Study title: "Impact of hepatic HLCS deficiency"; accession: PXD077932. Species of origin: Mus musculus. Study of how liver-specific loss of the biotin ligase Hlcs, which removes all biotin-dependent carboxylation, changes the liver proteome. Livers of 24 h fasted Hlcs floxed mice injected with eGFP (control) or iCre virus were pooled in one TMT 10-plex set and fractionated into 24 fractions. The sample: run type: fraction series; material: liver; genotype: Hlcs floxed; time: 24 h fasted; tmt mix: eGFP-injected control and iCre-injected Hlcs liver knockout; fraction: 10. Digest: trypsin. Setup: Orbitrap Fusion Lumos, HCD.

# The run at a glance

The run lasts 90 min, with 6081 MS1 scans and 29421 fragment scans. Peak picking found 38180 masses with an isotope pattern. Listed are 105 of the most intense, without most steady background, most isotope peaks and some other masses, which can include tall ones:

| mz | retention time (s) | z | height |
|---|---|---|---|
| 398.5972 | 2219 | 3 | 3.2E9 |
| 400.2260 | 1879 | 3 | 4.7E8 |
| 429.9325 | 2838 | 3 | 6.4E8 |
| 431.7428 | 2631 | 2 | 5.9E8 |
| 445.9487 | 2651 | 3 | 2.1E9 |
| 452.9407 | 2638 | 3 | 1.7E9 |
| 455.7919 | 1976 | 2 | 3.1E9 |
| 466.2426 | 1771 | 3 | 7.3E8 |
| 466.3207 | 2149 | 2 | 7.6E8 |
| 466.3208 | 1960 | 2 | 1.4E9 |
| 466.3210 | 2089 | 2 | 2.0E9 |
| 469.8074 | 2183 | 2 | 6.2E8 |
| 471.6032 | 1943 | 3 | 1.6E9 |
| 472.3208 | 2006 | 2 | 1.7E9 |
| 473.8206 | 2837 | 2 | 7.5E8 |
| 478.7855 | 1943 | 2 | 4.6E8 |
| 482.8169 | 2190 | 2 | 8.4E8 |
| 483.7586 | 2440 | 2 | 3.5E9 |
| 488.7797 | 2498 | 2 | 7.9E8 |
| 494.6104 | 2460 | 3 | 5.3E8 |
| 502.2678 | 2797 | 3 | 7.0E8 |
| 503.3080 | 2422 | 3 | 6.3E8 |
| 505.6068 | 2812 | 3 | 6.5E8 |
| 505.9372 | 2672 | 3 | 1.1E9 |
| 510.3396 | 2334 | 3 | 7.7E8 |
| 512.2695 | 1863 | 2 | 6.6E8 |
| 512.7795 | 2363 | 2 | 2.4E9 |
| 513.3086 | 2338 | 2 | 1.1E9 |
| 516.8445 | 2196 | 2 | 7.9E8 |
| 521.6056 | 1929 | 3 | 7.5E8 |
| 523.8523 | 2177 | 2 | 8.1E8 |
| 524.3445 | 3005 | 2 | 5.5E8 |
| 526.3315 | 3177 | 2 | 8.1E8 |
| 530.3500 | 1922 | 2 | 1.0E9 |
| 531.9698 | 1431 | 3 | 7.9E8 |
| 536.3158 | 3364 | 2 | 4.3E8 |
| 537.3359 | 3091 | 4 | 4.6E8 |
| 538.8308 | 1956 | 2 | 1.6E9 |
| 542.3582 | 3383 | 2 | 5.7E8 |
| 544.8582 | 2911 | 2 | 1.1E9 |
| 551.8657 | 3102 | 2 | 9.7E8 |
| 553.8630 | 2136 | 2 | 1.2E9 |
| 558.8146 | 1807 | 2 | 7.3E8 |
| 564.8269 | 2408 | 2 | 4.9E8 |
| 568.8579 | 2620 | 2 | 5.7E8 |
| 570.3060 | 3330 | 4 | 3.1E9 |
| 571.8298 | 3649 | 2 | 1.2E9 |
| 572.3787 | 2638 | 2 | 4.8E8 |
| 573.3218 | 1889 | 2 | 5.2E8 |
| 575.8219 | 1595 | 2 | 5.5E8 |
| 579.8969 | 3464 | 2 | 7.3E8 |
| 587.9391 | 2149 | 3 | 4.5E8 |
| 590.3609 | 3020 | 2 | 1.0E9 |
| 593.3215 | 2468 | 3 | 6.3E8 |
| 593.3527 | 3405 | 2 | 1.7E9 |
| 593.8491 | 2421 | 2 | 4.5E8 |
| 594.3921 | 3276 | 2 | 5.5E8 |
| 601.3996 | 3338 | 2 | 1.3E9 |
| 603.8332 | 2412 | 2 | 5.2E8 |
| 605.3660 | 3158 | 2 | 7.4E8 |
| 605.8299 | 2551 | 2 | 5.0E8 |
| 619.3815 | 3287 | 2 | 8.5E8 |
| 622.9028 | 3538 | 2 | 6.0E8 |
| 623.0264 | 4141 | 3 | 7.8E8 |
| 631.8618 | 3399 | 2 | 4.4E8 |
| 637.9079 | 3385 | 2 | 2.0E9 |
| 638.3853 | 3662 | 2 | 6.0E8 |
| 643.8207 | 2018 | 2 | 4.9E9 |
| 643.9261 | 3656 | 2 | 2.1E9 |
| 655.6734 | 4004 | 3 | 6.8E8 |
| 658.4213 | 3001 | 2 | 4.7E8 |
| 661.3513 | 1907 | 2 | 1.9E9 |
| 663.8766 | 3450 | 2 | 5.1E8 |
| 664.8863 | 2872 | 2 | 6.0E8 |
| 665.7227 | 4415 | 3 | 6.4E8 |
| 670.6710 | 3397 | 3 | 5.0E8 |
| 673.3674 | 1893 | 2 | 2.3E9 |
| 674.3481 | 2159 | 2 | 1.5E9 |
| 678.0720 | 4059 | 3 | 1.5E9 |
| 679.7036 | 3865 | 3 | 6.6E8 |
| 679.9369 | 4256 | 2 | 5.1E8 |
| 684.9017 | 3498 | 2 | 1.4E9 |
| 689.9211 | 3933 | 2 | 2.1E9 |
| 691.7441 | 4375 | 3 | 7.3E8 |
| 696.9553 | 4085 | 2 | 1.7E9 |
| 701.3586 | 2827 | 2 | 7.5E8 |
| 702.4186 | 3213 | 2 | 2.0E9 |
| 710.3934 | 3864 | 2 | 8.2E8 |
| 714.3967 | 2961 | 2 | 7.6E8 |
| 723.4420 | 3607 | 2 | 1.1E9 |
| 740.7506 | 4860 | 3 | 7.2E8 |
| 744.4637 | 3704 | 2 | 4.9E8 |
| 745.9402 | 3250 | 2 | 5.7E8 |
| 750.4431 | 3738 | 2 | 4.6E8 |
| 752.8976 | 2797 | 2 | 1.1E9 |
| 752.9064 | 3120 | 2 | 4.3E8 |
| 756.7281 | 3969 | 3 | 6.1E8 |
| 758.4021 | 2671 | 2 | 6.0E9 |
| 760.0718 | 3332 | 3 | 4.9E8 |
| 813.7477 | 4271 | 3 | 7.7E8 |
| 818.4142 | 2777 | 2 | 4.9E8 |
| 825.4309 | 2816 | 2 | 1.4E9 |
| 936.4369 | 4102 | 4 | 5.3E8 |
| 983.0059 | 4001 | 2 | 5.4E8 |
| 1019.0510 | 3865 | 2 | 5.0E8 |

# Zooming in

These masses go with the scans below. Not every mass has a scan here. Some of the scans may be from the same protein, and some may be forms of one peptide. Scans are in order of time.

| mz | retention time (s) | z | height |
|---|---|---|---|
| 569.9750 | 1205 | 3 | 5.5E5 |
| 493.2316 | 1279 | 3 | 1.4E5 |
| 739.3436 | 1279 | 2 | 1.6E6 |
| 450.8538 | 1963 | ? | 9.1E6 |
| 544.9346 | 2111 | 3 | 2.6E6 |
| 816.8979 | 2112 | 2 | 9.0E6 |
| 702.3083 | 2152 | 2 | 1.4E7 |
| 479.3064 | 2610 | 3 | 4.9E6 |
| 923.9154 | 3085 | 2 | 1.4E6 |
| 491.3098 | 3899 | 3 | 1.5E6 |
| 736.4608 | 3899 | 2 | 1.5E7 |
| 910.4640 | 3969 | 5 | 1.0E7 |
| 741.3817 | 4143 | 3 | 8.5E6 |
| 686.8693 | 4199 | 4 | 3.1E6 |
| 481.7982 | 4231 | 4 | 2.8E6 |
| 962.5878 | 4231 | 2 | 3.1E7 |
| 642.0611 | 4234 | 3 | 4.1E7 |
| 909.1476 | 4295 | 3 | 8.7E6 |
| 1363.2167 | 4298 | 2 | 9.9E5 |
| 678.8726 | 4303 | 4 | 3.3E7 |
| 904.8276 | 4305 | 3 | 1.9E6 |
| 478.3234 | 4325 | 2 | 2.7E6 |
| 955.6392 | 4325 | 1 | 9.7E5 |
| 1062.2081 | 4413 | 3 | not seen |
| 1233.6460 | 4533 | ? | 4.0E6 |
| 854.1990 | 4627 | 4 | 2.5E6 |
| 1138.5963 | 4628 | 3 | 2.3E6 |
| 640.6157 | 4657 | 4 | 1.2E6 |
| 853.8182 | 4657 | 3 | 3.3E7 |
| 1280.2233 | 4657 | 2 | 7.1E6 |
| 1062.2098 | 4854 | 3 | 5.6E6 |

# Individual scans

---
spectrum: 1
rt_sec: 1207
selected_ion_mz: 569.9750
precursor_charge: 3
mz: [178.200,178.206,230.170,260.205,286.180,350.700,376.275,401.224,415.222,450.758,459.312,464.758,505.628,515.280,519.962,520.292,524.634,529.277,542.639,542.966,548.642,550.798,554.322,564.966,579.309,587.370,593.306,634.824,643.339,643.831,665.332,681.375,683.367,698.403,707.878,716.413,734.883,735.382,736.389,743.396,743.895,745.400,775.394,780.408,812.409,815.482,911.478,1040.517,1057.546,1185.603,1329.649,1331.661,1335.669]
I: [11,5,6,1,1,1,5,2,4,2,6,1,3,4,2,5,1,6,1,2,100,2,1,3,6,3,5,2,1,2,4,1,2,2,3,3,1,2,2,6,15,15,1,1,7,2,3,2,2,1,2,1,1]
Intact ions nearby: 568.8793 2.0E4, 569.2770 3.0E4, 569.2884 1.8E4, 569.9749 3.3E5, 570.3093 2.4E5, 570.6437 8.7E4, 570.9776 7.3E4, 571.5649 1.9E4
Interpretation: [+229.1629]-GQREEVEQM[+15.9949]K[+229.1629] - near certain
From: Hsp70-binding protein 1 (Hspbp1, Q99P31)
Peak identities: parent-CH4SO+++ at 548.642; b5-NH3 at 812.409; y2-CH4SO at 459.312; b7++ at 529.277; whole tag at 230.170; b8++ at 593.306; y1 at 376.275; b5++ at 415.222; y4-CH4SO at 716.413; y3-CH4SO at 587.370; b6-NH3 at 911.478; b4-NH3 at 683.367; y5-CH4SO at 815.482; b7-NH3 at 1040.517; b7 at 1057.546; b8 at 1185.603; b3-NH3 at 554.322; b3++ at 286.180; b6++ at 464.758; y4 at 780.408; b4++ at 350.700

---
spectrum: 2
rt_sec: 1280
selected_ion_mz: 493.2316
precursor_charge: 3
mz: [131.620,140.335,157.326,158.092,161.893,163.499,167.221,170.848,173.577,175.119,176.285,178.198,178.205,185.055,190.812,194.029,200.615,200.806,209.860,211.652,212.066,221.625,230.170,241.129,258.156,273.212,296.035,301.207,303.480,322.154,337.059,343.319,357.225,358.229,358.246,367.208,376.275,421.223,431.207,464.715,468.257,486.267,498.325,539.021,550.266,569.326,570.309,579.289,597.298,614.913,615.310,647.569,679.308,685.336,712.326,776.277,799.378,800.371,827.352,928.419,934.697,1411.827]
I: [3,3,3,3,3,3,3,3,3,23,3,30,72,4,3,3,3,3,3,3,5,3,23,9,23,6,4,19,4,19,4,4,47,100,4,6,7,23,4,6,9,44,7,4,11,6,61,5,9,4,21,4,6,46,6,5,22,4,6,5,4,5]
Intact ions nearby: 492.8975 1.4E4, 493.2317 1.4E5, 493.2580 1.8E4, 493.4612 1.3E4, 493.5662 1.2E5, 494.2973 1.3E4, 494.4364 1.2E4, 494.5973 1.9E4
Interpretation: [+229.1629]-AGPDDNEEVM[+15.9949]R - near certain
From: General transcription factor IIE subunit 1 (Gtf2e1, Q9D0D5)
Peak identities: b2 at 358.229; b4 at 570.309; y3-CH4SO at 357.225; b5 at 685.336; y4-CH4SO at 486.267; whole tag at 230.170; y3 at 421.223; y2-CH4SO at 258.156; y1 at 175.119; b6 at 799.378; y5-CH4SO at 615.310; b1 at 301.207; y2 at 322.154; y4 at 550.266; y5 at 679.308; a1 at 273.212; b7 at 928.419; y1-NH3 at 158.092

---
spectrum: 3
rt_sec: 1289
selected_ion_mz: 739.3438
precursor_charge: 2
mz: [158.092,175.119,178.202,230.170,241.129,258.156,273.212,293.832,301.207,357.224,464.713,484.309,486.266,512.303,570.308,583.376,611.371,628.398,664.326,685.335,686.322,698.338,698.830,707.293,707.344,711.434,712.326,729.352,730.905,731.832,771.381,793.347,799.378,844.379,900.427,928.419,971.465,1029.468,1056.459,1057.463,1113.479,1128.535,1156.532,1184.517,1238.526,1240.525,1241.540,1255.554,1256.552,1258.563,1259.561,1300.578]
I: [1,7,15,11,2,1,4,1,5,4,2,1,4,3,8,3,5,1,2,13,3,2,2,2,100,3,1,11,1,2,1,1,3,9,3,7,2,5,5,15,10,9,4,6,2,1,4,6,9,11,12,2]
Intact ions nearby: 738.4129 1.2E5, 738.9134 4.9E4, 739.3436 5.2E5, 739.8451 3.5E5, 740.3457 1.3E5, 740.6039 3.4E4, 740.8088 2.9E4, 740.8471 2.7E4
Same neutral mass as scan 2, in a different charge state and at about the same time. Shared peaks include scan 2's b1, b4, b5, b6, b7 and y1.
Interpretation: [+229.1629]-AGPDDNEEVM[+15.9949]R - near certain
From: General transcription factor IIE subunit 1 (Gtf2e1, Q9D0D5)
Peak identities: parent-CH4SO++ at 707.344; b8 at 1057.463; b5 at 685.335; y6-CH4SO at 729.352; whole tag at 230.170; y10-CH4SO at 1113.479; y7-CH4SO at 844.379; a9 at 1128.535; b4 at 570.308; y1 at 175.119; b7 at 928.419; b1 at 301.207; a8 at 1029.468; y9-CH4SO at 1056.459; b9 at 1156.532; y3-CH4SO at 357.224; y4-CH4SO at 486.266; a1 at 273.212; b6 at 799.378; a7 at 900.427; y6 at 793.347; y1-NH3 at 158.092; a6 at 771.381; y2-CH4SO at 258.156

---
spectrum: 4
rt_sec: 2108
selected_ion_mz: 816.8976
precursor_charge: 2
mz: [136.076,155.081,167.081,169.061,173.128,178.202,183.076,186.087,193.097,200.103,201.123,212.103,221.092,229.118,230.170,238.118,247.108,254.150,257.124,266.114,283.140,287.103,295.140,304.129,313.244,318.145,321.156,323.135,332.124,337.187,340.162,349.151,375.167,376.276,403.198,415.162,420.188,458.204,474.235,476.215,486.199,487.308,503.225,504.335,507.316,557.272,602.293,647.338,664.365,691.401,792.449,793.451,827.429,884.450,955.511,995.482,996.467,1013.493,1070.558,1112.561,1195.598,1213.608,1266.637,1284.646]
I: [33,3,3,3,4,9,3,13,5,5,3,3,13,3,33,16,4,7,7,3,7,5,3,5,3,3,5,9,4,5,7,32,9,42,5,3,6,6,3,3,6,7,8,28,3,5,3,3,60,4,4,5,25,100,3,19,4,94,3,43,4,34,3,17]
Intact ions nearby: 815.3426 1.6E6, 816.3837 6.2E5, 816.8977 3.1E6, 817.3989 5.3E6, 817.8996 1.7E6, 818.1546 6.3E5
Interpretation: YGQATVEGYC[+57.0215]QK[+229.1629] - near certain
From: Phosphoacetylglucosamine mutase (Pgm3, Q9CYR6)
Peak identities: y5 at 884.450; y6 at 1013.493; y3 at 664.365; y7 at 1112.561; y1 at 376.276; y8 at 1213.608; whole tag at 230.170; Imm-Y at 136.076; b3 at 349.151; y2 at 504.335; y4 at 827.429; y6-H2O at 995.482; y9 at 1284.646; b2 at 221.092; internal-GQ at 186.087; b5-H2O at 503.225; y2-NH3 at 487.308; internal-GQA at 257.124; b4 at 420.188; internal-QA at 200.103; a2 at 193.097; a3 at 321.156; y8-H2O at 1195.598; internal-TV-CO at 173.128; y6-NH3 at 996.467; b3-NH3 at 332.124; internal-TV at 201.123; y9-H2O at 1266.637; b6-H2O at 602.293; internal-VE at 229.118; y3-NH3 at 647.338

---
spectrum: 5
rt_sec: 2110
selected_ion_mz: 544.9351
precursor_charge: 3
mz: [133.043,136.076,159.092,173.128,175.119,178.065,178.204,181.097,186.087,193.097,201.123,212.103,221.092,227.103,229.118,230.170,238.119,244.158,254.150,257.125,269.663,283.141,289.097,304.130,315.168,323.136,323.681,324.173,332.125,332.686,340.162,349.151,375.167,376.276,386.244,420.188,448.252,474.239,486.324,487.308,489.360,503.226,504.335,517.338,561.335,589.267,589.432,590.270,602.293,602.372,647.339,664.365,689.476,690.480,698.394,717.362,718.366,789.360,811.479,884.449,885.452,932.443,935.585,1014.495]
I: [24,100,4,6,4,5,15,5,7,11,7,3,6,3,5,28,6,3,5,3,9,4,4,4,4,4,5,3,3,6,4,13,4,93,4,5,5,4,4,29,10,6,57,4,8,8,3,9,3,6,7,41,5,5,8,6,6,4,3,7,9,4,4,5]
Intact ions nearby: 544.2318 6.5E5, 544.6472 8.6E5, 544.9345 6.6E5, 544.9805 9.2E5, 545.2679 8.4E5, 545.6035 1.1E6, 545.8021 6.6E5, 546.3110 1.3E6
The same neutral mass as scan 4, at another charge and at about the same time. Recurring here: that scan's b2, b3, b4, y1, y2, y3 and y5.
Interpretation: YGQATVEGYC[+57.0215]QK[+229.1629] - near certain
From: Phosphoacetylglucosamine mutase (Pgm3, Q9CYR6)
Peak identities: Imm-Y at 136.076; y1 at 376.276; y2 at 504.335; y3 at 664.365; y2-NH3 at 487.308; whole tag at 230.170; Imm-C(cam) at 133.043; b3 at 349.151; a2 at 193.097; internal-GQ at 186.087; y3-NH3 at 647.339; internal-TV at 201.123; y5 at 884.449; internal-TV-CO at 173.128; b2 at 221.092; b5-H2O at 503.226; y3++ at 332.686; internal-VE at 229.118; b4 at 420.188; y2-H2O at 486.324; internal-C[+57.0215]Q at 289.097; y2-NH3++ at 244.158; b6-H2O at 602.293; y3-NH3++ at 324.173; internal-GQA at 257.125; b3-NH3 at 332.125

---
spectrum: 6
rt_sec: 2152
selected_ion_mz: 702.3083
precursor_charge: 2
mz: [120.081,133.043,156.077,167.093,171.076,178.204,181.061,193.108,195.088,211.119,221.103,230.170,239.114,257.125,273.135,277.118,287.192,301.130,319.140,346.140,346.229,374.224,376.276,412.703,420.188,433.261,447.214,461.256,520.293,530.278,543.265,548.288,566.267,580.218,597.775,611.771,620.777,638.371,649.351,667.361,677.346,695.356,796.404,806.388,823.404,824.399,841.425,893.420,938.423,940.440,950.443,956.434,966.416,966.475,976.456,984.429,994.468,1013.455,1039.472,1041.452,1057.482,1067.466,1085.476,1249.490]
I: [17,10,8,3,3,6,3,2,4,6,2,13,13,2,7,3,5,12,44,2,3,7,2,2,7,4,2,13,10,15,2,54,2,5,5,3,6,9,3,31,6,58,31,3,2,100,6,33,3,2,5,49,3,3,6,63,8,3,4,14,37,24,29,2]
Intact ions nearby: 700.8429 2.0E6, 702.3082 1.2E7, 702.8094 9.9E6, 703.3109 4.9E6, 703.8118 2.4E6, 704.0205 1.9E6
Interpretation: [+229.1629]-GSSSFEC[+57.0215]THY - near certain
From: Catechol O-methyltransferase (Comt, O88587)
Peak identities: b6 at 824.399; b7 at 984.429; b5 at 695.356; b4 at 548.288; a7 at 956.434; y2 at 319.140; a8 at 1057.482; a5 at 667.361; a6 at 796.404; b8 at 1085.476; b8-H2O at 1067.466; Imm-F at 120.081; b4-H2O at 530.278; whole tag at 230.170; internal-TH at 239.114; b3 at 461.256; y2-H2O at 301.130; Imm-C(cam) at 133.043; a4 at 520.293; b2 at 374.224; y3 at 420.188; b5-H2O at 677.346; internal-TH-CO at 211.119; y4 at 580.218; b1 at 287.192; a3 at 433.261; b6-H2O at 806.388; a2 at 346.229; internal-FE at 277.118; b7-H2O at 966.416; b9++ at 611.771; internal-TH-H2O at 221.103

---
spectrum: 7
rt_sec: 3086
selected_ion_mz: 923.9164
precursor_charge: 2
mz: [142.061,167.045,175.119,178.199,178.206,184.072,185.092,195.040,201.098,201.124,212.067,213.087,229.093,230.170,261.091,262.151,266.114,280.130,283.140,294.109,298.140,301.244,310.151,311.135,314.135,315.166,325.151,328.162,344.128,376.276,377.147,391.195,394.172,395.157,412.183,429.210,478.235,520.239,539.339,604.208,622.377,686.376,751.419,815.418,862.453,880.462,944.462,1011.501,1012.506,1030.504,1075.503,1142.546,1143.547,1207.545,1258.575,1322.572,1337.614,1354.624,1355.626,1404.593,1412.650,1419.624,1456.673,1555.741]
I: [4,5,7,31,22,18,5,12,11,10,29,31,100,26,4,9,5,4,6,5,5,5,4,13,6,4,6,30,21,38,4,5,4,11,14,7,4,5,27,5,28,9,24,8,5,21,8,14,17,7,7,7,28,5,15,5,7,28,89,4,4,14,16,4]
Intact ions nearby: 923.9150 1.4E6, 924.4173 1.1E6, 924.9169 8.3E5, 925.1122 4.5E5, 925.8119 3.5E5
Interpretation: NNVTPDMMEEM[+15.9949]YK[+229.1629] - near certain
From: Large ribosomal subunit protein uL18 (Rpl5, P47962)
Peak identities: b2 at 229.093; y1 at 376.276; b3 at 328.162; b2-NH3 at 212.067; y3-CH4SO at 622.377; y9-CH4SO at 1354.624; y2 at 539.339; whole tag at 230.170; y4-CH4SO at 751.419; y5-CH4SO at 880.462; internal-PDM at 344.128; y6-CH4SO isotope at 1012.506; b4-NH3 at 412.183; y6-CH4SO at 1011.501; b3-NH3 at 311.135; a2 at 201.098; y3 at 686.376; y5 at 944.462; y4 at 815.418; y7-CH4SO at 1142.546; b4 at 429.210; y6 at 1075.503; internal-TPD at 314.135; internal-PDMME at 604.208; b3-H2O at 310.151; internal-NVT at 315.166

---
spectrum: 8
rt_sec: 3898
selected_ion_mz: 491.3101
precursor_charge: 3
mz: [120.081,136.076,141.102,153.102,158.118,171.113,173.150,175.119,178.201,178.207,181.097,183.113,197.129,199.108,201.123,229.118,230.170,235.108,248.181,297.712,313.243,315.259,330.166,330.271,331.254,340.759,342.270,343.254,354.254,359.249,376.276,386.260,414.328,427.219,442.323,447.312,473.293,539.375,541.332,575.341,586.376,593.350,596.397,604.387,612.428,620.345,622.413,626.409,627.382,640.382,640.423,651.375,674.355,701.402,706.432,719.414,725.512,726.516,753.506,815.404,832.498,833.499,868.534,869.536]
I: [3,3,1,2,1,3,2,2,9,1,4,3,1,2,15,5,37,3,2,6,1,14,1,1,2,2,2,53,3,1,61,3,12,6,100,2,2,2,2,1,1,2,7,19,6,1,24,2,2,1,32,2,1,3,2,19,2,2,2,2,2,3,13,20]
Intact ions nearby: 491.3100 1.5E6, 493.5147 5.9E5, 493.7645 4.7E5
Interpretation: [+229.1629]-LVPTLDLDK[+229.1629] - near certain
From: Ubiquitin-like modifier-activating enzyme ATG7 (Atg7, Q9D906)
Peak identities: b2 at 442.323; y1 at 376.276; b1 at 343.254; whole tag at 230.170; b4 at 640.423; b4-H2O at 622.413; y4 at 719.414; y3 at 604.387; internal-LD-CO at 201.123; a1 at 315.259; b6 at 868.534; a2 at 414.328; a4 at 612.428; internal-PTLD at 427.219; internal-LD at 229.118; internal-PT-H2O at 181.097; y4-H2O at 701.402; internal-PT-CO at 171.113; b5 at 753.506; b3 at 539.375; internal-PT at 199.108; a5 at 725.512; y2-H2O at 473.293; y5 at 832.498; y1-NH3 at 359.249; y3-H2O at 586.376; internal-VP at 197.129; internal-TLD at 330.166

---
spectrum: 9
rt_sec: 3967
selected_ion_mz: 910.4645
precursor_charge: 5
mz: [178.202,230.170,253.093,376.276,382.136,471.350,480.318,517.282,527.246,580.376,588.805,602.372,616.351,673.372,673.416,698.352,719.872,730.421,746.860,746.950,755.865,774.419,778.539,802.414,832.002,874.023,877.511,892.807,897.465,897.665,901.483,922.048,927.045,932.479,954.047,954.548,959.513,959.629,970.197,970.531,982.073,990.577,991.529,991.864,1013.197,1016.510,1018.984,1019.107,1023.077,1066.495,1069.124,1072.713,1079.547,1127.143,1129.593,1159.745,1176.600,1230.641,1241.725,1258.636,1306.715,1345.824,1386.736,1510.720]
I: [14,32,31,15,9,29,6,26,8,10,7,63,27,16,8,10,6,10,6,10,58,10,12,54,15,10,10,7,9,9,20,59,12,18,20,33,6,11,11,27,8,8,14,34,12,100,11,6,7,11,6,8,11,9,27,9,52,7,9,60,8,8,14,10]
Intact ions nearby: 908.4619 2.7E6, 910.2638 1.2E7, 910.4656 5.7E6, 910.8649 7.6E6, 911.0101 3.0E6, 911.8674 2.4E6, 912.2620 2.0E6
Interpretation: not identified

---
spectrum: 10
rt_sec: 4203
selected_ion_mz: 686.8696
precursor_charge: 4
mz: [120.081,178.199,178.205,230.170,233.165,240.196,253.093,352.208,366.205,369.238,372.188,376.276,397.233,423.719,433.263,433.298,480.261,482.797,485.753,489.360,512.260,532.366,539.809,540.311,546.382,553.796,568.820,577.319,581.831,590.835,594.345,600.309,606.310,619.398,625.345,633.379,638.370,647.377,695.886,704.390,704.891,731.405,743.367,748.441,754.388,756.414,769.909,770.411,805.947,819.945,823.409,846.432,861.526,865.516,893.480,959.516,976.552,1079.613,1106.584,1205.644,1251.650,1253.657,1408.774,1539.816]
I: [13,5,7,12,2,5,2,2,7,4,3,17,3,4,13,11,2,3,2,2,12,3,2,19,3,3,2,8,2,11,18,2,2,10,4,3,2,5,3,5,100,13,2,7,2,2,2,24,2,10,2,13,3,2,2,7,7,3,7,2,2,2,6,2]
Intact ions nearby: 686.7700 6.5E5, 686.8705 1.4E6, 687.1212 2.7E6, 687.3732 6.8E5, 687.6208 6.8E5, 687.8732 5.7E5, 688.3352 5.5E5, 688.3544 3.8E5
Interpretation: [+229.1629]-K[+229.1629]YDVDTLDMVFLDHW[+31.9898]K[+229.1629] - very likely
From: Catechol O-methyltransferase (Comt, O88587)
Peak identities: b8++ at 704.891; b9++ at 770.411; b5++ at 540.311; y2 at 594.345; y1 at 376.276; Imm-F at 120.081; b3++ at 433.263; y4 at 846.432; y3 at 731.405; whole tag at 230.170; b6++ at 590.835; b10++ at 819.945; y2-NH3 at 577.319; y5 at 959.516; y3++ at 366.205; y6 at 1106.584; b8 at 1408.774; b7++ at 647.377; y4++ at 423.719; b4++ at 482.797; y6++ at 553.796; b8-H2O++ at 695.886; b5 at 1079.613; internal-DH at 253.093; b6-H2O++ at 581.831; b3 at 865.516; y5++ at 480.261; b9 at 1539.816; b7-H2O++ at 638.370; b11++ at 893.480; y7 at 1205.644

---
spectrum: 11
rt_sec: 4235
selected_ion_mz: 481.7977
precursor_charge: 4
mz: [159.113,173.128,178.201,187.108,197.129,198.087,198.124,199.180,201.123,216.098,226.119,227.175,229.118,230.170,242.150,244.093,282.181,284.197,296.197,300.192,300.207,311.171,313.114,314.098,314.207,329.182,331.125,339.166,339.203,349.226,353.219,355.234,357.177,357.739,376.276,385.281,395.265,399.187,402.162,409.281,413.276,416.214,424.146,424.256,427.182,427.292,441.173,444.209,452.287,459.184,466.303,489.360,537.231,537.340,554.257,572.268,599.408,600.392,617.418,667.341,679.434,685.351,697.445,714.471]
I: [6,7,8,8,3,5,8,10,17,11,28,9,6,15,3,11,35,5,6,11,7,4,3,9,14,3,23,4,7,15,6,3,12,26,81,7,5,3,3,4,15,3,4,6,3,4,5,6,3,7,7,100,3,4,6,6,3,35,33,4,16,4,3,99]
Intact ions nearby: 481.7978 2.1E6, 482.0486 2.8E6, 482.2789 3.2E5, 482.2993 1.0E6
Interpretation: VSILIGASQDLIPQLK[+229.1629] - very likely
From: Catechol O-methyltransferase (Comt, O88587)
Peak identities: y2 at 489.360; y4 at 714.471; y1 at 376.276; b3-H2O at 282.181; y3-NH3 at 600.392; y3 at 617.418; internal-PQ at 226.119; y4++ at 357.739; internal-SQD at 331.125; internal-SI at 201.123; b4 at 413.276; whole tag at 230.170; y4-NH3++ at 349.226; internal-SIL at 314.207; internal-QDL at 357.177; internal-SQ at 216.098; internal-QD at 244.093; b3 at 300.192; internal-IL-CO at 199.180; internal-IL at 227.175; internal-PQ-CO at 198.124; b2 at 187.108; internal-IPQ at 339.203; internal-SI-CO at 173.128; a4 at 385.281; internal-SIL-H2O at 296.197; internal-SQDL at 444.209; internal-DL at 229.118; a2 at 159.113; b4-H2O at 395.265; internal-LIG at 284.197; internal-SQ-H2O at 198.087; internal-SILI at 427.292; internal-LIPQ at 452.287; internal-SQD-H2O at 313.114; internal-QL at 242.150; internal-ASQD at 402.162; internal-IGAS at 329.182; y4-NH3 at 697.445; internal-LIGA at 355.234; y3-H2O at 599.408

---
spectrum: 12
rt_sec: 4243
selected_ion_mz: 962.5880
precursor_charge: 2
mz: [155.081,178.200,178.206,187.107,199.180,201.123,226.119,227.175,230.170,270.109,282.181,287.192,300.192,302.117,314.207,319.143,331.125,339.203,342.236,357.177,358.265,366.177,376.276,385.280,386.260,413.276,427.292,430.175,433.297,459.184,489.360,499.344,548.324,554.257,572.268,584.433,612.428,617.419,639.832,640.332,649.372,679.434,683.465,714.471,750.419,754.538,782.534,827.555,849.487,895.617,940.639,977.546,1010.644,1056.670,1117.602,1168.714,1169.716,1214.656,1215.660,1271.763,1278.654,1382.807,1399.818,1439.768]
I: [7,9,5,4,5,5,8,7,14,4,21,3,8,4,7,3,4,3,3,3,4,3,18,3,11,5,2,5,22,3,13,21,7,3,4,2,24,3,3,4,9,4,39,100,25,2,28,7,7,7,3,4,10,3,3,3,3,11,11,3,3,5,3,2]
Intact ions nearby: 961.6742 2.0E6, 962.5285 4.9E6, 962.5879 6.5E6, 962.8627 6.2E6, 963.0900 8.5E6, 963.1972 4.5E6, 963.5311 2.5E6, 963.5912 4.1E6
The same neutral mass as scan 11, at another charge and at about the same time. Shared peaks include scan 11's b2, b3, b4, y1, y2, y3 and y4.
Interpretation: VSILIGASQDLIPQLK[+229.1629] - near certain
From: Catechol O-methyltransferase (Comt, O88587)
Peak identities: y4 at 714.471; b3-H2O at 282.181; y1 at 376.276; whole tag at 230.170; y2 at 489.360; b3 at 300.192; y5 at 827.555; internal-SIL at 314.207; b4 at 413.276; internal-SQD at 331.125; y1-H2O at 358.265; b2 at 187.107; y3 at 617.419; internal-IPQ at 339.203; y6 at 940.639; a4 at 385.280; internal-QDL at 357.177; internal-SILI at 427.292

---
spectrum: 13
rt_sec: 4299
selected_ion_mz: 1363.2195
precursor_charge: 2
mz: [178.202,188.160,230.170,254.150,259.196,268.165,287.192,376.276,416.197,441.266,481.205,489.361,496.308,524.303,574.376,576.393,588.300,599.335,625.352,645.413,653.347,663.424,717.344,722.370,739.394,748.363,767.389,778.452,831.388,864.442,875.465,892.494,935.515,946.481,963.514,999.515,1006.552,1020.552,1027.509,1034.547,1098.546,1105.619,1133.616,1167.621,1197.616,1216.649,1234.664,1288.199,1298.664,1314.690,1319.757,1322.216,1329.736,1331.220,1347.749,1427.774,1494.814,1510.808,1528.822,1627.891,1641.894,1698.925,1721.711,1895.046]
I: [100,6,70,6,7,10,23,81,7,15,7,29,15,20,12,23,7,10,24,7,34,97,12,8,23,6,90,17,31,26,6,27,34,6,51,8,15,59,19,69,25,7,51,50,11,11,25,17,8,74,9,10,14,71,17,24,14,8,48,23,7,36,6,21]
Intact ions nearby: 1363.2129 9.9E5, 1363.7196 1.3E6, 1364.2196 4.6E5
Interpretation: [+229.1629]-GPGM[+15.9949]ENPVAVTIFFGANDSSLK[+229.1629] - near certain
From: Isoamyl acetate-hydrolyzing esterase 1 homolog (Iah1, Q9DB29)
Peak identities: y4 at 663.424; b6-CH4SO at 767.389; y1 at 376.276; y10 at 1314.690; parent-CH4SO++ at 1331.220; whole tag at 230.170; b9-CH4SO at 1034.547; y8 at 1020.552; b8-CH4SO at 963.514; b10-CH4SO at 1133.616; y9 at 1167.621; y12 at 1528.822; y14 at 1698.925; b5-CH4SO at 653.347; b6 at 831.388; y2 at 489.361; y6 at 892.494; b7-CH4SO at 864.442; b9 at 1098.546; b11-CH4SO at 1234.664; y11 at 1427.774; y13 at 1627.891; b1 at 287.192; y3 at 576.393; y16 at 1895.046; b4-CH4SO at 524.303; b8 at 1027.509; y5 at 778.452; b12-CH4SO at 1347.749; b3 at 441.266; b13-CH4SO at 1494.814; b5 at 717.344; b10 at 1197.616; internal-PVA at 268.165; y12-H2O at 1510.808; a8 at 999.515; b11 at 1298.664; b14-CH4SO at 1641.894; b4 at 588.300; a1 at 259.196; y4-H2O at 645.413; y6-NH3 at 875.465

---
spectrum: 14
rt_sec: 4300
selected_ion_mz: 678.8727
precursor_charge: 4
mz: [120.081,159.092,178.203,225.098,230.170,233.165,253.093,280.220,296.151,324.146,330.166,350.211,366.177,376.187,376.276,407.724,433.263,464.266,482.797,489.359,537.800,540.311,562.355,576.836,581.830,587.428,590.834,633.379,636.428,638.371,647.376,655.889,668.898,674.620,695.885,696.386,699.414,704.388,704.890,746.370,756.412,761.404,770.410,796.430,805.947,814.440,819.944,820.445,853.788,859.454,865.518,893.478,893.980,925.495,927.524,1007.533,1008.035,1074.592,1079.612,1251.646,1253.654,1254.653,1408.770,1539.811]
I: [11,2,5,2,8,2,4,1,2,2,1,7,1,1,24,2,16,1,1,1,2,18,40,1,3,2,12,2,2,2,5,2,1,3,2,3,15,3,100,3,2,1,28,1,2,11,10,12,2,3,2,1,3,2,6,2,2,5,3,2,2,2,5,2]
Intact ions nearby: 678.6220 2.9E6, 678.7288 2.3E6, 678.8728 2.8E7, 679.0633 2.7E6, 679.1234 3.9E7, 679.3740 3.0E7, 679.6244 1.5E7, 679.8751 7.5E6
Relative to scan 10, the neutral mass is about 31.99 Da lighter. Shared peaks include scan 10's b7++, b8, b8++, b9, b9++, b10++, b11++ and y1. Shifted by that mass, divided by the ion's charge: that scan's y2 to 562.355, y3 to 699.414, y3++ to 350.211, y4 to 814.440, y4++ to 407.724.
Interpretation: [+229.1629]-K[+229.1629]YDVDTLDMVFLDHWK[+229.1629] - near certain
From: Catechol O-methyltransferase (Comt, O88587)
Peak identities: b8++ at 704.890; y2 at 562.355; b9++ at 770.410; y1 at 376.276; b5++ at 540.311; b3++ at 433.263; y3 at 699.414; b10++ isotope at 820.445; b6++ at 590.834; Imm-F at 120.081; y4 at 814.440; b10++ at 819.944; whole tag at 230.170; y3++ at 350.211; y5 at 927.524; y6 at 1074.592; b7++ at 647.376; b8 at 1408.770; internal-DH at 253.093; b5 at 1079.612; parent-NH3++++ at 674.620; b6-H2O++ at 581.830; b8-H2O++ isotope at 696.386; b11++ isotope at 893.980; b13++ isotope at 1008.035; internal-DH-CO at 225.098; b3 at 865.518; b8-H2O++ at 695.885; b9 at 1539.811; y4++ at 407.724; internal-HW-CO at 296.151; b13++ at 1007.533; b7-H2O++ at 638.371; Imm-W at 159.092; y6++ at 537.800; internal-HW at 324.146; b1 at 587.428; internal-DTL at 330.166; b4++ at 482.797; internal-FLD at 376.187; b11++ at 893.478; b9-H2O++ at 761.404; internal-LDH at 366.177; y4-H2O at 796.430; y5++ at 464.266

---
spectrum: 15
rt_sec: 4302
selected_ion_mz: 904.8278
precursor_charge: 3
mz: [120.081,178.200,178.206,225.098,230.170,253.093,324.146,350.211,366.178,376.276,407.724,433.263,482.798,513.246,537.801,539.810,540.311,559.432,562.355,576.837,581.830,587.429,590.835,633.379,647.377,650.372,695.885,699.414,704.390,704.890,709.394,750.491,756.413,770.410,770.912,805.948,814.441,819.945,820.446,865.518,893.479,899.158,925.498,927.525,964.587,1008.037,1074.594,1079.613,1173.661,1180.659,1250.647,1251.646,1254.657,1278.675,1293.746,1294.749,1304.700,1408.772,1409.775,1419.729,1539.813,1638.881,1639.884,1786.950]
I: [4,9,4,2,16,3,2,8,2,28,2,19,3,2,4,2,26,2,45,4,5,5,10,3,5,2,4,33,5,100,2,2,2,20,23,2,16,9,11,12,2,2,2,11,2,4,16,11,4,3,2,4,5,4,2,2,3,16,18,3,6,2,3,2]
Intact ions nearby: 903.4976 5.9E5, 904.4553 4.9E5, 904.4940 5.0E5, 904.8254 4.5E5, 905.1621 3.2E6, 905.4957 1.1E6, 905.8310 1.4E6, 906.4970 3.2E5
The same neutral mass as scan 14, at another charge and at about the same time. Recurring here: scan 14's y2, y3, y3++, y4, y4++, y5, y6 and y6++.
Interpretation: [+229.1629]-K[+229.1629]YDVDTLDMVFLDHWK[+229.1629] - near certain
From: Catechol O-methyltransferase (Comt, O88587)
Peak identities: b8++ at 704.890; y2 at 562.355; y3 at 699.414; y1 at 376.276; b5++ at 540.311; b9++ isotope at 770.912; b9++ at 770.410; b3++ at 433.263; b8 isotope at 1409.775; y4 at 814.441; whole tag at 230.170; b8 at 1408.772; y6 at 1074.594; b3 at 865.518; b10++ isotope at 820.446; b5 at 1079.613; y5 at 927.525; b6++ at 590.835; b10++ at 819.945; y3++ at 350.211; b9 at 1539.813; b1 at 587.429; b7++ at 647.377; b6-H2O++ at 581.830; b8-H2O++ at 695.885; Imm-F at 120.081; y6++ at 537.801; y7 at 1173.661; internal-DH at 253.093; y8 at 1304.700; b10 isotope at 1639.884; b6 at 1180.659; y9 at 1419.729; b4++ at 482.798; b10 at 1638.881; parent-NH3+++ at 899.158; b4 at 964.587; b7 isotope at 1294.749; a1 at 559.432; internal-LDH at 366.178; internal-FLDH at 513.246; b11++ at 893.479; internal-HW at 324.146; y4++ at 407.724; b7 at 1293.746; internal-DH-CO at 225.098; b2 at 750.491

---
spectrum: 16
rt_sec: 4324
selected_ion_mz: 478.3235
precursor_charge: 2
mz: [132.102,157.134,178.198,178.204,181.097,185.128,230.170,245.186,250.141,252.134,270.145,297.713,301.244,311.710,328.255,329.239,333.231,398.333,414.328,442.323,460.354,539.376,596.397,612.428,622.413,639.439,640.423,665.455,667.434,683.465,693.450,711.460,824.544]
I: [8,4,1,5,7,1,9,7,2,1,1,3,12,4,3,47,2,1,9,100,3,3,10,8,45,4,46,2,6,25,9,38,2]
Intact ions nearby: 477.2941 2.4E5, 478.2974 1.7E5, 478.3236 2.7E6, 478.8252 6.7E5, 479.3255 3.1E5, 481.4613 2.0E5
Interpretation: [+229.1629]-VIPTALL - near certain
From: Glucokinase regulatory protein (Gckr, Q91X44)
Peak identities: b2 at 442.323; b1 at 329.239; b4 at 640.423; b4-H2O at 622.413; b5 at 711.460; a5 at 683.465; a1 at 301.244; whole tag at 230.170; a2 at 414.328; b5-H2O at 693.450; a4 at 612.428; y1 at 132.102; y2 at 245.186; internal-AL-CO at 157.134; b3 at 539.376; b6 at 824.544; internal-PTA-H2O at 252.134; internal-PTA at 270.145; internal-AL at 185.128

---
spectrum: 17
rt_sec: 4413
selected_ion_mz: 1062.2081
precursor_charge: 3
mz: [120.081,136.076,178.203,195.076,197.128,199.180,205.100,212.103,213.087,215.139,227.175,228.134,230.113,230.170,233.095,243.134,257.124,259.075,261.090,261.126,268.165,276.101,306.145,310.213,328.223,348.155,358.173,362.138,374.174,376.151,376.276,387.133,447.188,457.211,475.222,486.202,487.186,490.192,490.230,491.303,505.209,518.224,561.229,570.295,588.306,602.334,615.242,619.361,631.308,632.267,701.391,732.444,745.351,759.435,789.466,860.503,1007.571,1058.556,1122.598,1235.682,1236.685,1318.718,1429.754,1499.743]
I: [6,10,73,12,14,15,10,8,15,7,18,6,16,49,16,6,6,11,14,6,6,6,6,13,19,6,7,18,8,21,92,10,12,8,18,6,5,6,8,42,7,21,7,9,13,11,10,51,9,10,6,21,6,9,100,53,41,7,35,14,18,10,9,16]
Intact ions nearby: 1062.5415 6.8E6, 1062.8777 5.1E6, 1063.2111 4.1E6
Interpretation: LLTMEINPDYAAITQQM[+15.9949]LDFAGLQDK[+229.1629] - near certain
From: Catechol O-methyltransferase (Comt, O88587)
Peak identities: y5 at 789.466; y1 at 376.276; y6 at 860.503; y3 at 619.361; whole tag at 230.170; y2 at 491.303; y7 at 1007.571; y8 at 1122.598; internal-PDYAA at 518.224; y4 at 732.444; internal-PDY at 376.151; b3 at 328.223; internal-TME at 362.138; b2 at 227.175; y9 isotope at 1236.685; internal-LTME at 475.222; internal-TQ at 230.113; internal-TM at 233.095; internal-PD at 213.087; a2 at 199.180; y9 at 1235.682; internal-LT-H2O at 197.128; internal-ME at 261.090; b3-H2O at 310.213; b5 at 588.306; internal-PDYA at 447.188; y3-NH3 at 602.334; internal-TM-CO at 205.100; Imm-Y at 136.076; y10-CH4SO at 1318.718; internal-PDYAAI at 631.308; b5-H2O at 570.295; internal-NP at 212.103; internal-MEI at 374.174; internal-TQQM[+15.9949] at 505.209; internal-LT at 215.139; internal-TQQ at 358.173; internal-YAA at 306.145; internal-EI at 243.134; Imm-F at 120.081; b6 at 701.391; internal-M[+15.9949]L at 261.126; internal-IN at 228.134; internal-NPDY at 490.192; internal-QQ at 257.124; internal-QM[+15.9949] at 276.101

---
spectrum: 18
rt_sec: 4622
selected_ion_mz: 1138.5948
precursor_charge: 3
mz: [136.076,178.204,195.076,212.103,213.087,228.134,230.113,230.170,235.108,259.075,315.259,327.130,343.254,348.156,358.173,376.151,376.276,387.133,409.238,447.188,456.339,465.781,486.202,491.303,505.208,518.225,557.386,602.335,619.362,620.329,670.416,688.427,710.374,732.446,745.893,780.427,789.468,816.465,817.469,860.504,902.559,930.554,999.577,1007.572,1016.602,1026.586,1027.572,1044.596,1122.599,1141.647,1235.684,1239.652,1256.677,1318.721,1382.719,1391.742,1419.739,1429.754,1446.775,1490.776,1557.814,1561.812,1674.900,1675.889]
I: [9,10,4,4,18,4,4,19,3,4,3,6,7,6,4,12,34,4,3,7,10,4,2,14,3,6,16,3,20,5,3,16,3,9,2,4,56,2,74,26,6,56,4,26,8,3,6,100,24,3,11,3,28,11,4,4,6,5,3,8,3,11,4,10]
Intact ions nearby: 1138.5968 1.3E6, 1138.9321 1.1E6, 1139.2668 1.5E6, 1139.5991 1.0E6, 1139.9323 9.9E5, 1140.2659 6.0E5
Compared with scan 17, the neutral mass is about 229.16 Da heavier. Shared peaks include that scan's y2, y3, y4, y5, y6, y7, y8 and y9. Shifted by that mass: that scan's b2 to 456.339, b3 to 557.386, b5 to 817.469, b6 to 930.554.
Interpretation: [+229.1629]-LLTMEINPDYAAITQQM[+15.9949]LDFAGLQDK[+229.1629] - near certain
From: Catechol O-methyltransferase (Comt, O88587)
Peak identities: b7 at 1044.596; b5 at 817.469; b6 at 930.554; y5 at 789.468; y1 at 376.276; b9 at 1256.677; y6 at 860.504; y7 at 1007.572; y8 at 1122.599; y3 at 619.362; whole tag at 230.170; internal-PD at 213.087; b3 at 557.386; b4 at 688.427; y2 at 491.303; internal-PDY at 376.151; y9 at 1235.684; b12 at 1561.812; y10-CH4SO at 1318.721; b2 at 456.339; y13-CH4SO at 1675.889; y4 at 732.446; Imm-Y at 136.076; b11 at 1490.776; a7 at 1016.602; b1 at 343.254; internal-PDYA at 447.188; a6 at 902.559; b10 at 1419.739; internal-NPD at 327.130; internal-PDYAA at 518.225; b7-NH3 at 1027.572; y10 at 1382.719; b13 at 1674.900; internal-TQ at 230.113; a10 at 1391.742; internal-NP at 212.103; internal-TQQ at 358.173; internal-IN at 228.134; b9-NH3 at 1239.652; y11-CH4SO at 1446.775; b7-H2O at 1026.586; y3-NH3 at 602.335; a1 at 315.259; internal-YA at 235.108; b8 at 1141.647; b4-H2O at 670.416; internal-TQQM[+15.9949] at 505.208

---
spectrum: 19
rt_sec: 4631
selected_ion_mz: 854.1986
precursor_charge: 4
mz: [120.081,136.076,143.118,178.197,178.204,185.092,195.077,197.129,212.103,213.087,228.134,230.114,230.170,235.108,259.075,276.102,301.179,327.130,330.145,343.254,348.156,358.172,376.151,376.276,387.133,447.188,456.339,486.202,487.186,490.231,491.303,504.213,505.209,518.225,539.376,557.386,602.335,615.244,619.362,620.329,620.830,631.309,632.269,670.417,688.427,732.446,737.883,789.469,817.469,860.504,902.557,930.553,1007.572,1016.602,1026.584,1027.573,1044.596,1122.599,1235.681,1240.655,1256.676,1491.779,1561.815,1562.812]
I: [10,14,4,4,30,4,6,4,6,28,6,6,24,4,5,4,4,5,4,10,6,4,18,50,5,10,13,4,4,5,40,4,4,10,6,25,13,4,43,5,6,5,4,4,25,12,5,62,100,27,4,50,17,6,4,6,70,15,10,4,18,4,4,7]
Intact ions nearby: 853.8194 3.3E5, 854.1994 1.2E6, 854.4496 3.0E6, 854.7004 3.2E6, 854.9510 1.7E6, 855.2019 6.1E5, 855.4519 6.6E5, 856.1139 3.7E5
Same neutral mass as scan 18, at another charge and at about the same time. The peaks in common include scan 18's y2, y3, y4, y5, y6, y7, y8 and y9.
Interpretation: [+229.1629]-LLTMEINPDYAAITQQM[+15.9949]LDFAGLQDK[+229.1629] - near certain
From: Catechol O-methyltransferase (Comt, O88587)
Peak identities: b5 at 817.469; b7 at 1044.596; y5 at 789.469; y1 at 376.276; b6 at 930.553; y3 at 619.362; y2 at 491.303; internal-PD at 213.087; y6 at 860.504; b4 at 688.427; b3 at 557.386; whole tag at 230.170; internal-PDY at 376.151; b9 at 1256.676; y7 at 1007.572; y8 at 1122.599; Imm-Y at 136.076; b2 at 456.339; y3-NH3 at 602.335; y4 at 732.446; internal-PDYAA at 518.225; internal-PDYA at 447.188; y9 at 1235.681; b1 at 343.254; Imm-F at 120.081; b12 isotope at 1562.812; internal-TQ at 230.114; internal-IN at 228.134; b7-NH3 at 1027.573; b3-H2O at 539.376; internal-NP at 212.103; a7 at 1016.602; internal-PDYAAI at 631.309; internal-NPD at 327.130; internal-TQQM[+15.9949] at 505.209; a6 at 902.557; internal-TQQ at 358.172; internal-QM[+15.9949] at 276.102; b4-H2O at 670.417; internal-QM[+15.9949]LD at 504.213; b12 at 1561.815; y3-H2O++ at 301.179; internal-PD-CO at 185.092; b7-H2O at 1026.584; internal-YA at 235.108

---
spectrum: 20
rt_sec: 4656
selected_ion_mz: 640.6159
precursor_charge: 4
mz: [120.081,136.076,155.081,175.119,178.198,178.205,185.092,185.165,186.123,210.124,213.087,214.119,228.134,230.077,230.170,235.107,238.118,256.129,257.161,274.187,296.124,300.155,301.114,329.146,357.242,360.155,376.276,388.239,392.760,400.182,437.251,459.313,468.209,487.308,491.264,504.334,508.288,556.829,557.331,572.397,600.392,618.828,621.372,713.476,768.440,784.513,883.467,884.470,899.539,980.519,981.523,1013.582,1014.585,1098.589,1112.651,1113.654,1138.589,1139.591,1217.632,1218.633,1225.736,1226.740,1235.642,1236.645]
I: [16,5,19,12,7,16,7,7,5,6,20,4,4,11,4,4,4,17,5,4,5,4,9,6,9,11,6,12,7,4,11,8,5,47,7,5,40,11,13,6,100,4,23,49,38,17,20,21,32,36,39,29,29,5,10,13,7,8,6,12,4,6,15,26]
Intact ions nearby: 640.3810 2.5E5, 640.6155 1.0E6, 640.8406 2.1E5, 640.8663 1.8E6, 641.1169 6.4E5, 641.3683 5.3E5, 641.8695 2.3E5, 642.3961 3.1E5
Interpretation: [+229.1629]-GTVLLADNVIVPGTPDFLAYVR - near certain
From: Catechol O-methyltransferase (Comt, O88587)
Peak identities: b4 at 600.392; b5 at 713.476; b3 at 487.308; y4 at 508.288; y8 isotope at 981.523; y6 at 768.440; y8 at 980.519; b7 at 899.539; b8 isotope at 1014.585; b8 at 1013.582; y5 at 621.372; y7 isotope at 884.470; y7 at 883.467; internal-PD at 213.087; internal-PG at 155.081; internal-PGT at 256.129; b6 at 784.513; Imm-F at 120.081; y11 at 1235.642; b9 isotope at 1113.654; b2 at 388.239; y1 at 175.119; internal-PDF at 360.155; y3 at 437.251; internal-DN at 230.077; b9 at 1112.651; internal-ADN at 301.114; a3 at 459.313; y10 isotope at 1139.591; y4-NH3 at 491.264; y10 at 1138.589; internal-PD-CO at 185.092; internal-DNV at 329.146; a4 at 572.397; y11-H2O at 1217.632; b10 isotope at 1226.740; Imm-Y at 136.076; y2-NH3 at 257.161; internal-NV-CO at 186.123; internal-PGTPD at 468.209; internal-AY at 235.107; b10 at 1225.736; y2 at 274.187; whole tag at 230.170; internal-LAD at 300.155; internal-PGT-H2O at 238.118; internal-NV at 214.119; internal-ADNV at 400.182

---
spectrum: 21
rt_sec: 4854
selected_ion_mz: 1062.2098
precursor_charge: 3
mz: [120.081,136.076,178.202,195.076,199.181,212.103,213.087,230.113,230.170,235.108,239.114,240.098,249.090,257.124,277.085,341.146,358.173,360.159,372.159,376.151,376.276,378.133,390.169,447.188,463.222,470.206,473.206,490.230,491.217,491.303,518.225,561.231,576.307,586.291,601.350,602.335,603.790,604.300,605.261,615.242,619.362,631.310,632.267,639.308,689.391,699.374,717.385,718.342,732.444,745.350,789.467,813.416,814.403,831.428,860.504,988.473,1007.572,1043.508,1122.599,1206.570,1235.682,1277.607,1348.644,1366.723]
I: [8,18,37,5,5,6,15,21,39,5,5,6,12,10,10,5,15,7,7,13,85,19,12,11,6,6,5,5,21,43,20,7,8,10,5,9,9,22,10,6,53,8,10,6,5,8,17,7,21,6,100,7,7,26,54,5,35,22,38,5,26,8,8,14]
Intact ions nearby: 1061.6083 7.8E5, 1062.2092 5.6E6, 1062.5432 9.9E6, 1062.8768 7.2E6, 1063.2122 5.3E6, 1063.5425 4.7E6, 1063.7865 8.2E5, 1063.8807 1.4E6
Same precursor as scan 17, but 7 min later. A modification may sit on another residue here, which would move the fragments between the two sites. Recurring here: scan 17's y2, y3, y4, y5, y6, y7, y8 and y9.
Interpretation: LLTM[+15.9949]EINPDYAAITQQMLDFAGLQDK[+229.1629] - near certain
From: Catechol O-methyltransferase (Comt, O88587)
Peak identities: y5 at 789.467; y1 at 376.276; y6 at 860.504; y3 at 619.362; y2 at 491.303; whole tag at 230.170; y8 at 1122.599; y7 at 1007.572; b7 at 831.428; y9 at 1235.682; b9 at 1043.508; b5 at 604.300; internal-LTM[+15.9949]E at 491.217; y4 at 732.444; internal-TQ at 230.113; internal-PDYAA at 518.225; internal-TM[+15.9949]E at 378.133; Imm-Y at 136.076; b6 at 717.385; internal-PD at 213.087; internal-TQQ at 358.173; y10 at 1366.723; internal-PDY at 376.151; internal-TM[+15.9949] at 249.090; internal-M[+15.9949]EI at 390.169; internal-PDYA at 447.188; b5-H2O at 586.291; internal-M[+15.9949]E at 277.085; internal-QQ at 257.124; y3-NH3 at 602.335; Imm-F at 120.081; b12 at 1348.644; internal-PDYAAI at 631.310; b6-H2O at 699.374; a5 at 576.307; b11 at 1277.607; b7-NH3 at 814.403; internal-M[+15.9949]EI-H2O at 372.159; internal-MLD at 360.159; b7-H2O at 813.416; internal-NP at 212.103; a2 at 199.181; a6 at 689.391; internal-YA at 235.108; b10 at 1206.570; y3-H2O at 601.350

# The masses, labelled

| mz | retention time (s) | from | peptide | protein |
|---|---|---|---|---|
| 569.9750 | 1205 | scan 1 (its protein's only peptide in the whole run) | [+229.1629]-GQREEVEQM[+15.9949]K[+229.1629] | Hspbp1 (rests on one peptide) |
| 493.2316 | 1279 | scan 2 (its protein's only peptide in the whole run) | [+229.1629]-AGPDDNEEVM[+15.9949]R | Gtf2e1 (rests on one peptide) |
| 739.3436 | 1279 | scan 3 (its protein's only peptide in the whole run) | [+229.1629]-AGPDDNEEVM[+15.9949]R | Gtf2e1 (rests on one peptide) |
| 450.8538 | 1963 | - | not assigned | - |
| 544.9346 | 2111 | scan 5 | YGQATVEGYC[+57.0215]QK[+229.1629] | Pgm3 |
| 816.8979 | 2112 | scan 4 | YGQATVEGYC[+57.0215]QK[+229.1629] | Pgm3 |
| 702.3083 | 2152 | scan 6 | [+229.1629]-GSSSFEC[+57.0215]THY | Comt |
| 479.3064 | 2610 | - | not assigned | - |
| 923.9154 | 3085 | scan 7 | NNVTPDMMEEM[+15.9949]YK[+229.1629] | Rpl5 |
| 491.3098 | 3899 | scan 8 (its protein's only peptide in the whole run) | [+229.1629]-LVPTLDLDK[+229.1629] | Atg7 (rests on one peptide) |
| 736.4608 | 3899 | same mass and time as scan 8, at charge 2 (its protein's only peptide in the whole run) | [+229.1629]-LVPTLDLDK[+229.1629] | Atg7 (rests on one peptide) |
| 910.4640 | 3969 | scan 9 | not assigned | - |
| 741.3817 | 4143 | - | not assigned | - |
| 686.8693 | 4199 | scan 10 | [+229.1629]-K[+229.1629]YDVDTLDMVFLDHW[+31.9898]K[+229.1629] | Comt |
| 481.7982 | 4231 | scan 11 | VSILIGASQDLIPQLK[+229.1629] | Comt |
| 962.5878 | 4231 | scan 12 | VSILIGASQDLIPQLK[+229.1629] | Comt |
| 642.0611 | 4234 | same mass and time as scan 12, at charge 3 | VSILIGASQDLIPQLK[+229.1629] | Comt |
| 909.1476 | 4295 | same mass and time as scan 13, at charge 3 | [+229.1629]-GPGM[+15.9949]ENPVAVTIFFGANDSSLK[+229.1629] | Iah1 |
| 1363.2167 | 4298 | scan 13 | [+229.1629]-GPGM[+15.9949]ENPVAVTIFFGANDSSLK[+229.1629] | Iah1 |
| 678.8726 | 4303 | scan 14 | [+229.1629]-K[+229.1629]YDVDTLDMVFLDHWK[+229.1629] | Comt |
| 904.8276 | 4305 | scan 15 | [+229.1629]-K[+229.1629]YDVDTLDMVFLDHWK[+229.1629] | Comt |
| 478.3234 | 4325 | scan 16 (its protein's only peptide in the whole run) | [+229.1629]-VIPTALL | Gckr (rests on one peptide) |
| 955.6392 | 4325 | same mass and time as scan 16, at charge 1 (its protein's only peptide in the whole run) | [+229.1629]-VIPTALL | Gckr (rests on one peptide) |
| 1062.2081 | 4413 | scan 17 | LLTMEINPDYAAITQQM[+15.9949]LDFAGLQDK[+229.1629] | Comt |
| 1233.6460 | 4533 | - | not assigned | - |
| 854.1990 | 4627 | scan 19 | [+229.1629]-LLTMEINPDYAAITQQM[+15.9949]LDFAGLQDK[+229.1629] | Comt |
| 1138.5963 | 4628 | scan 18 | [+229.1629]-LLTMEINPDYAAITQQM[+15.9949]LDFAGLQDK[+229.1629] | Comt |
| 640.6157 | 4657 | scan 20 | [+229.1629]-GTVLLADNVIVPGTPDFLAYVR | Comt |
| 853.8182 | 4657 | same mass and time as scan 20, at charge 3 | [+229.1629]-GTVLLADNVIVPGTPDFLAYVR | Comt |
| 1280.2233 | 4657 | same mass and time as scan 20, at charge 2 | [+229.1629]-GTVLLADNVIVPGTPDFLAYVR | Comt |
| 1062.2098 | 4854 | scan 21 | LLTM[+15.9949]EINPDYAAITQQMLDFAGLQDK[+229.1629] | Comt |

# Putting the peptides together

- Scans 6, 10, 11, 12, 14, 15, 17, 18, 19, 20 and 21: 5 peptides of Catechol O-methyltransferase (Comt, O88587). These scans cover residues 129-170, 172-187 and 206-237 of its 265 residues.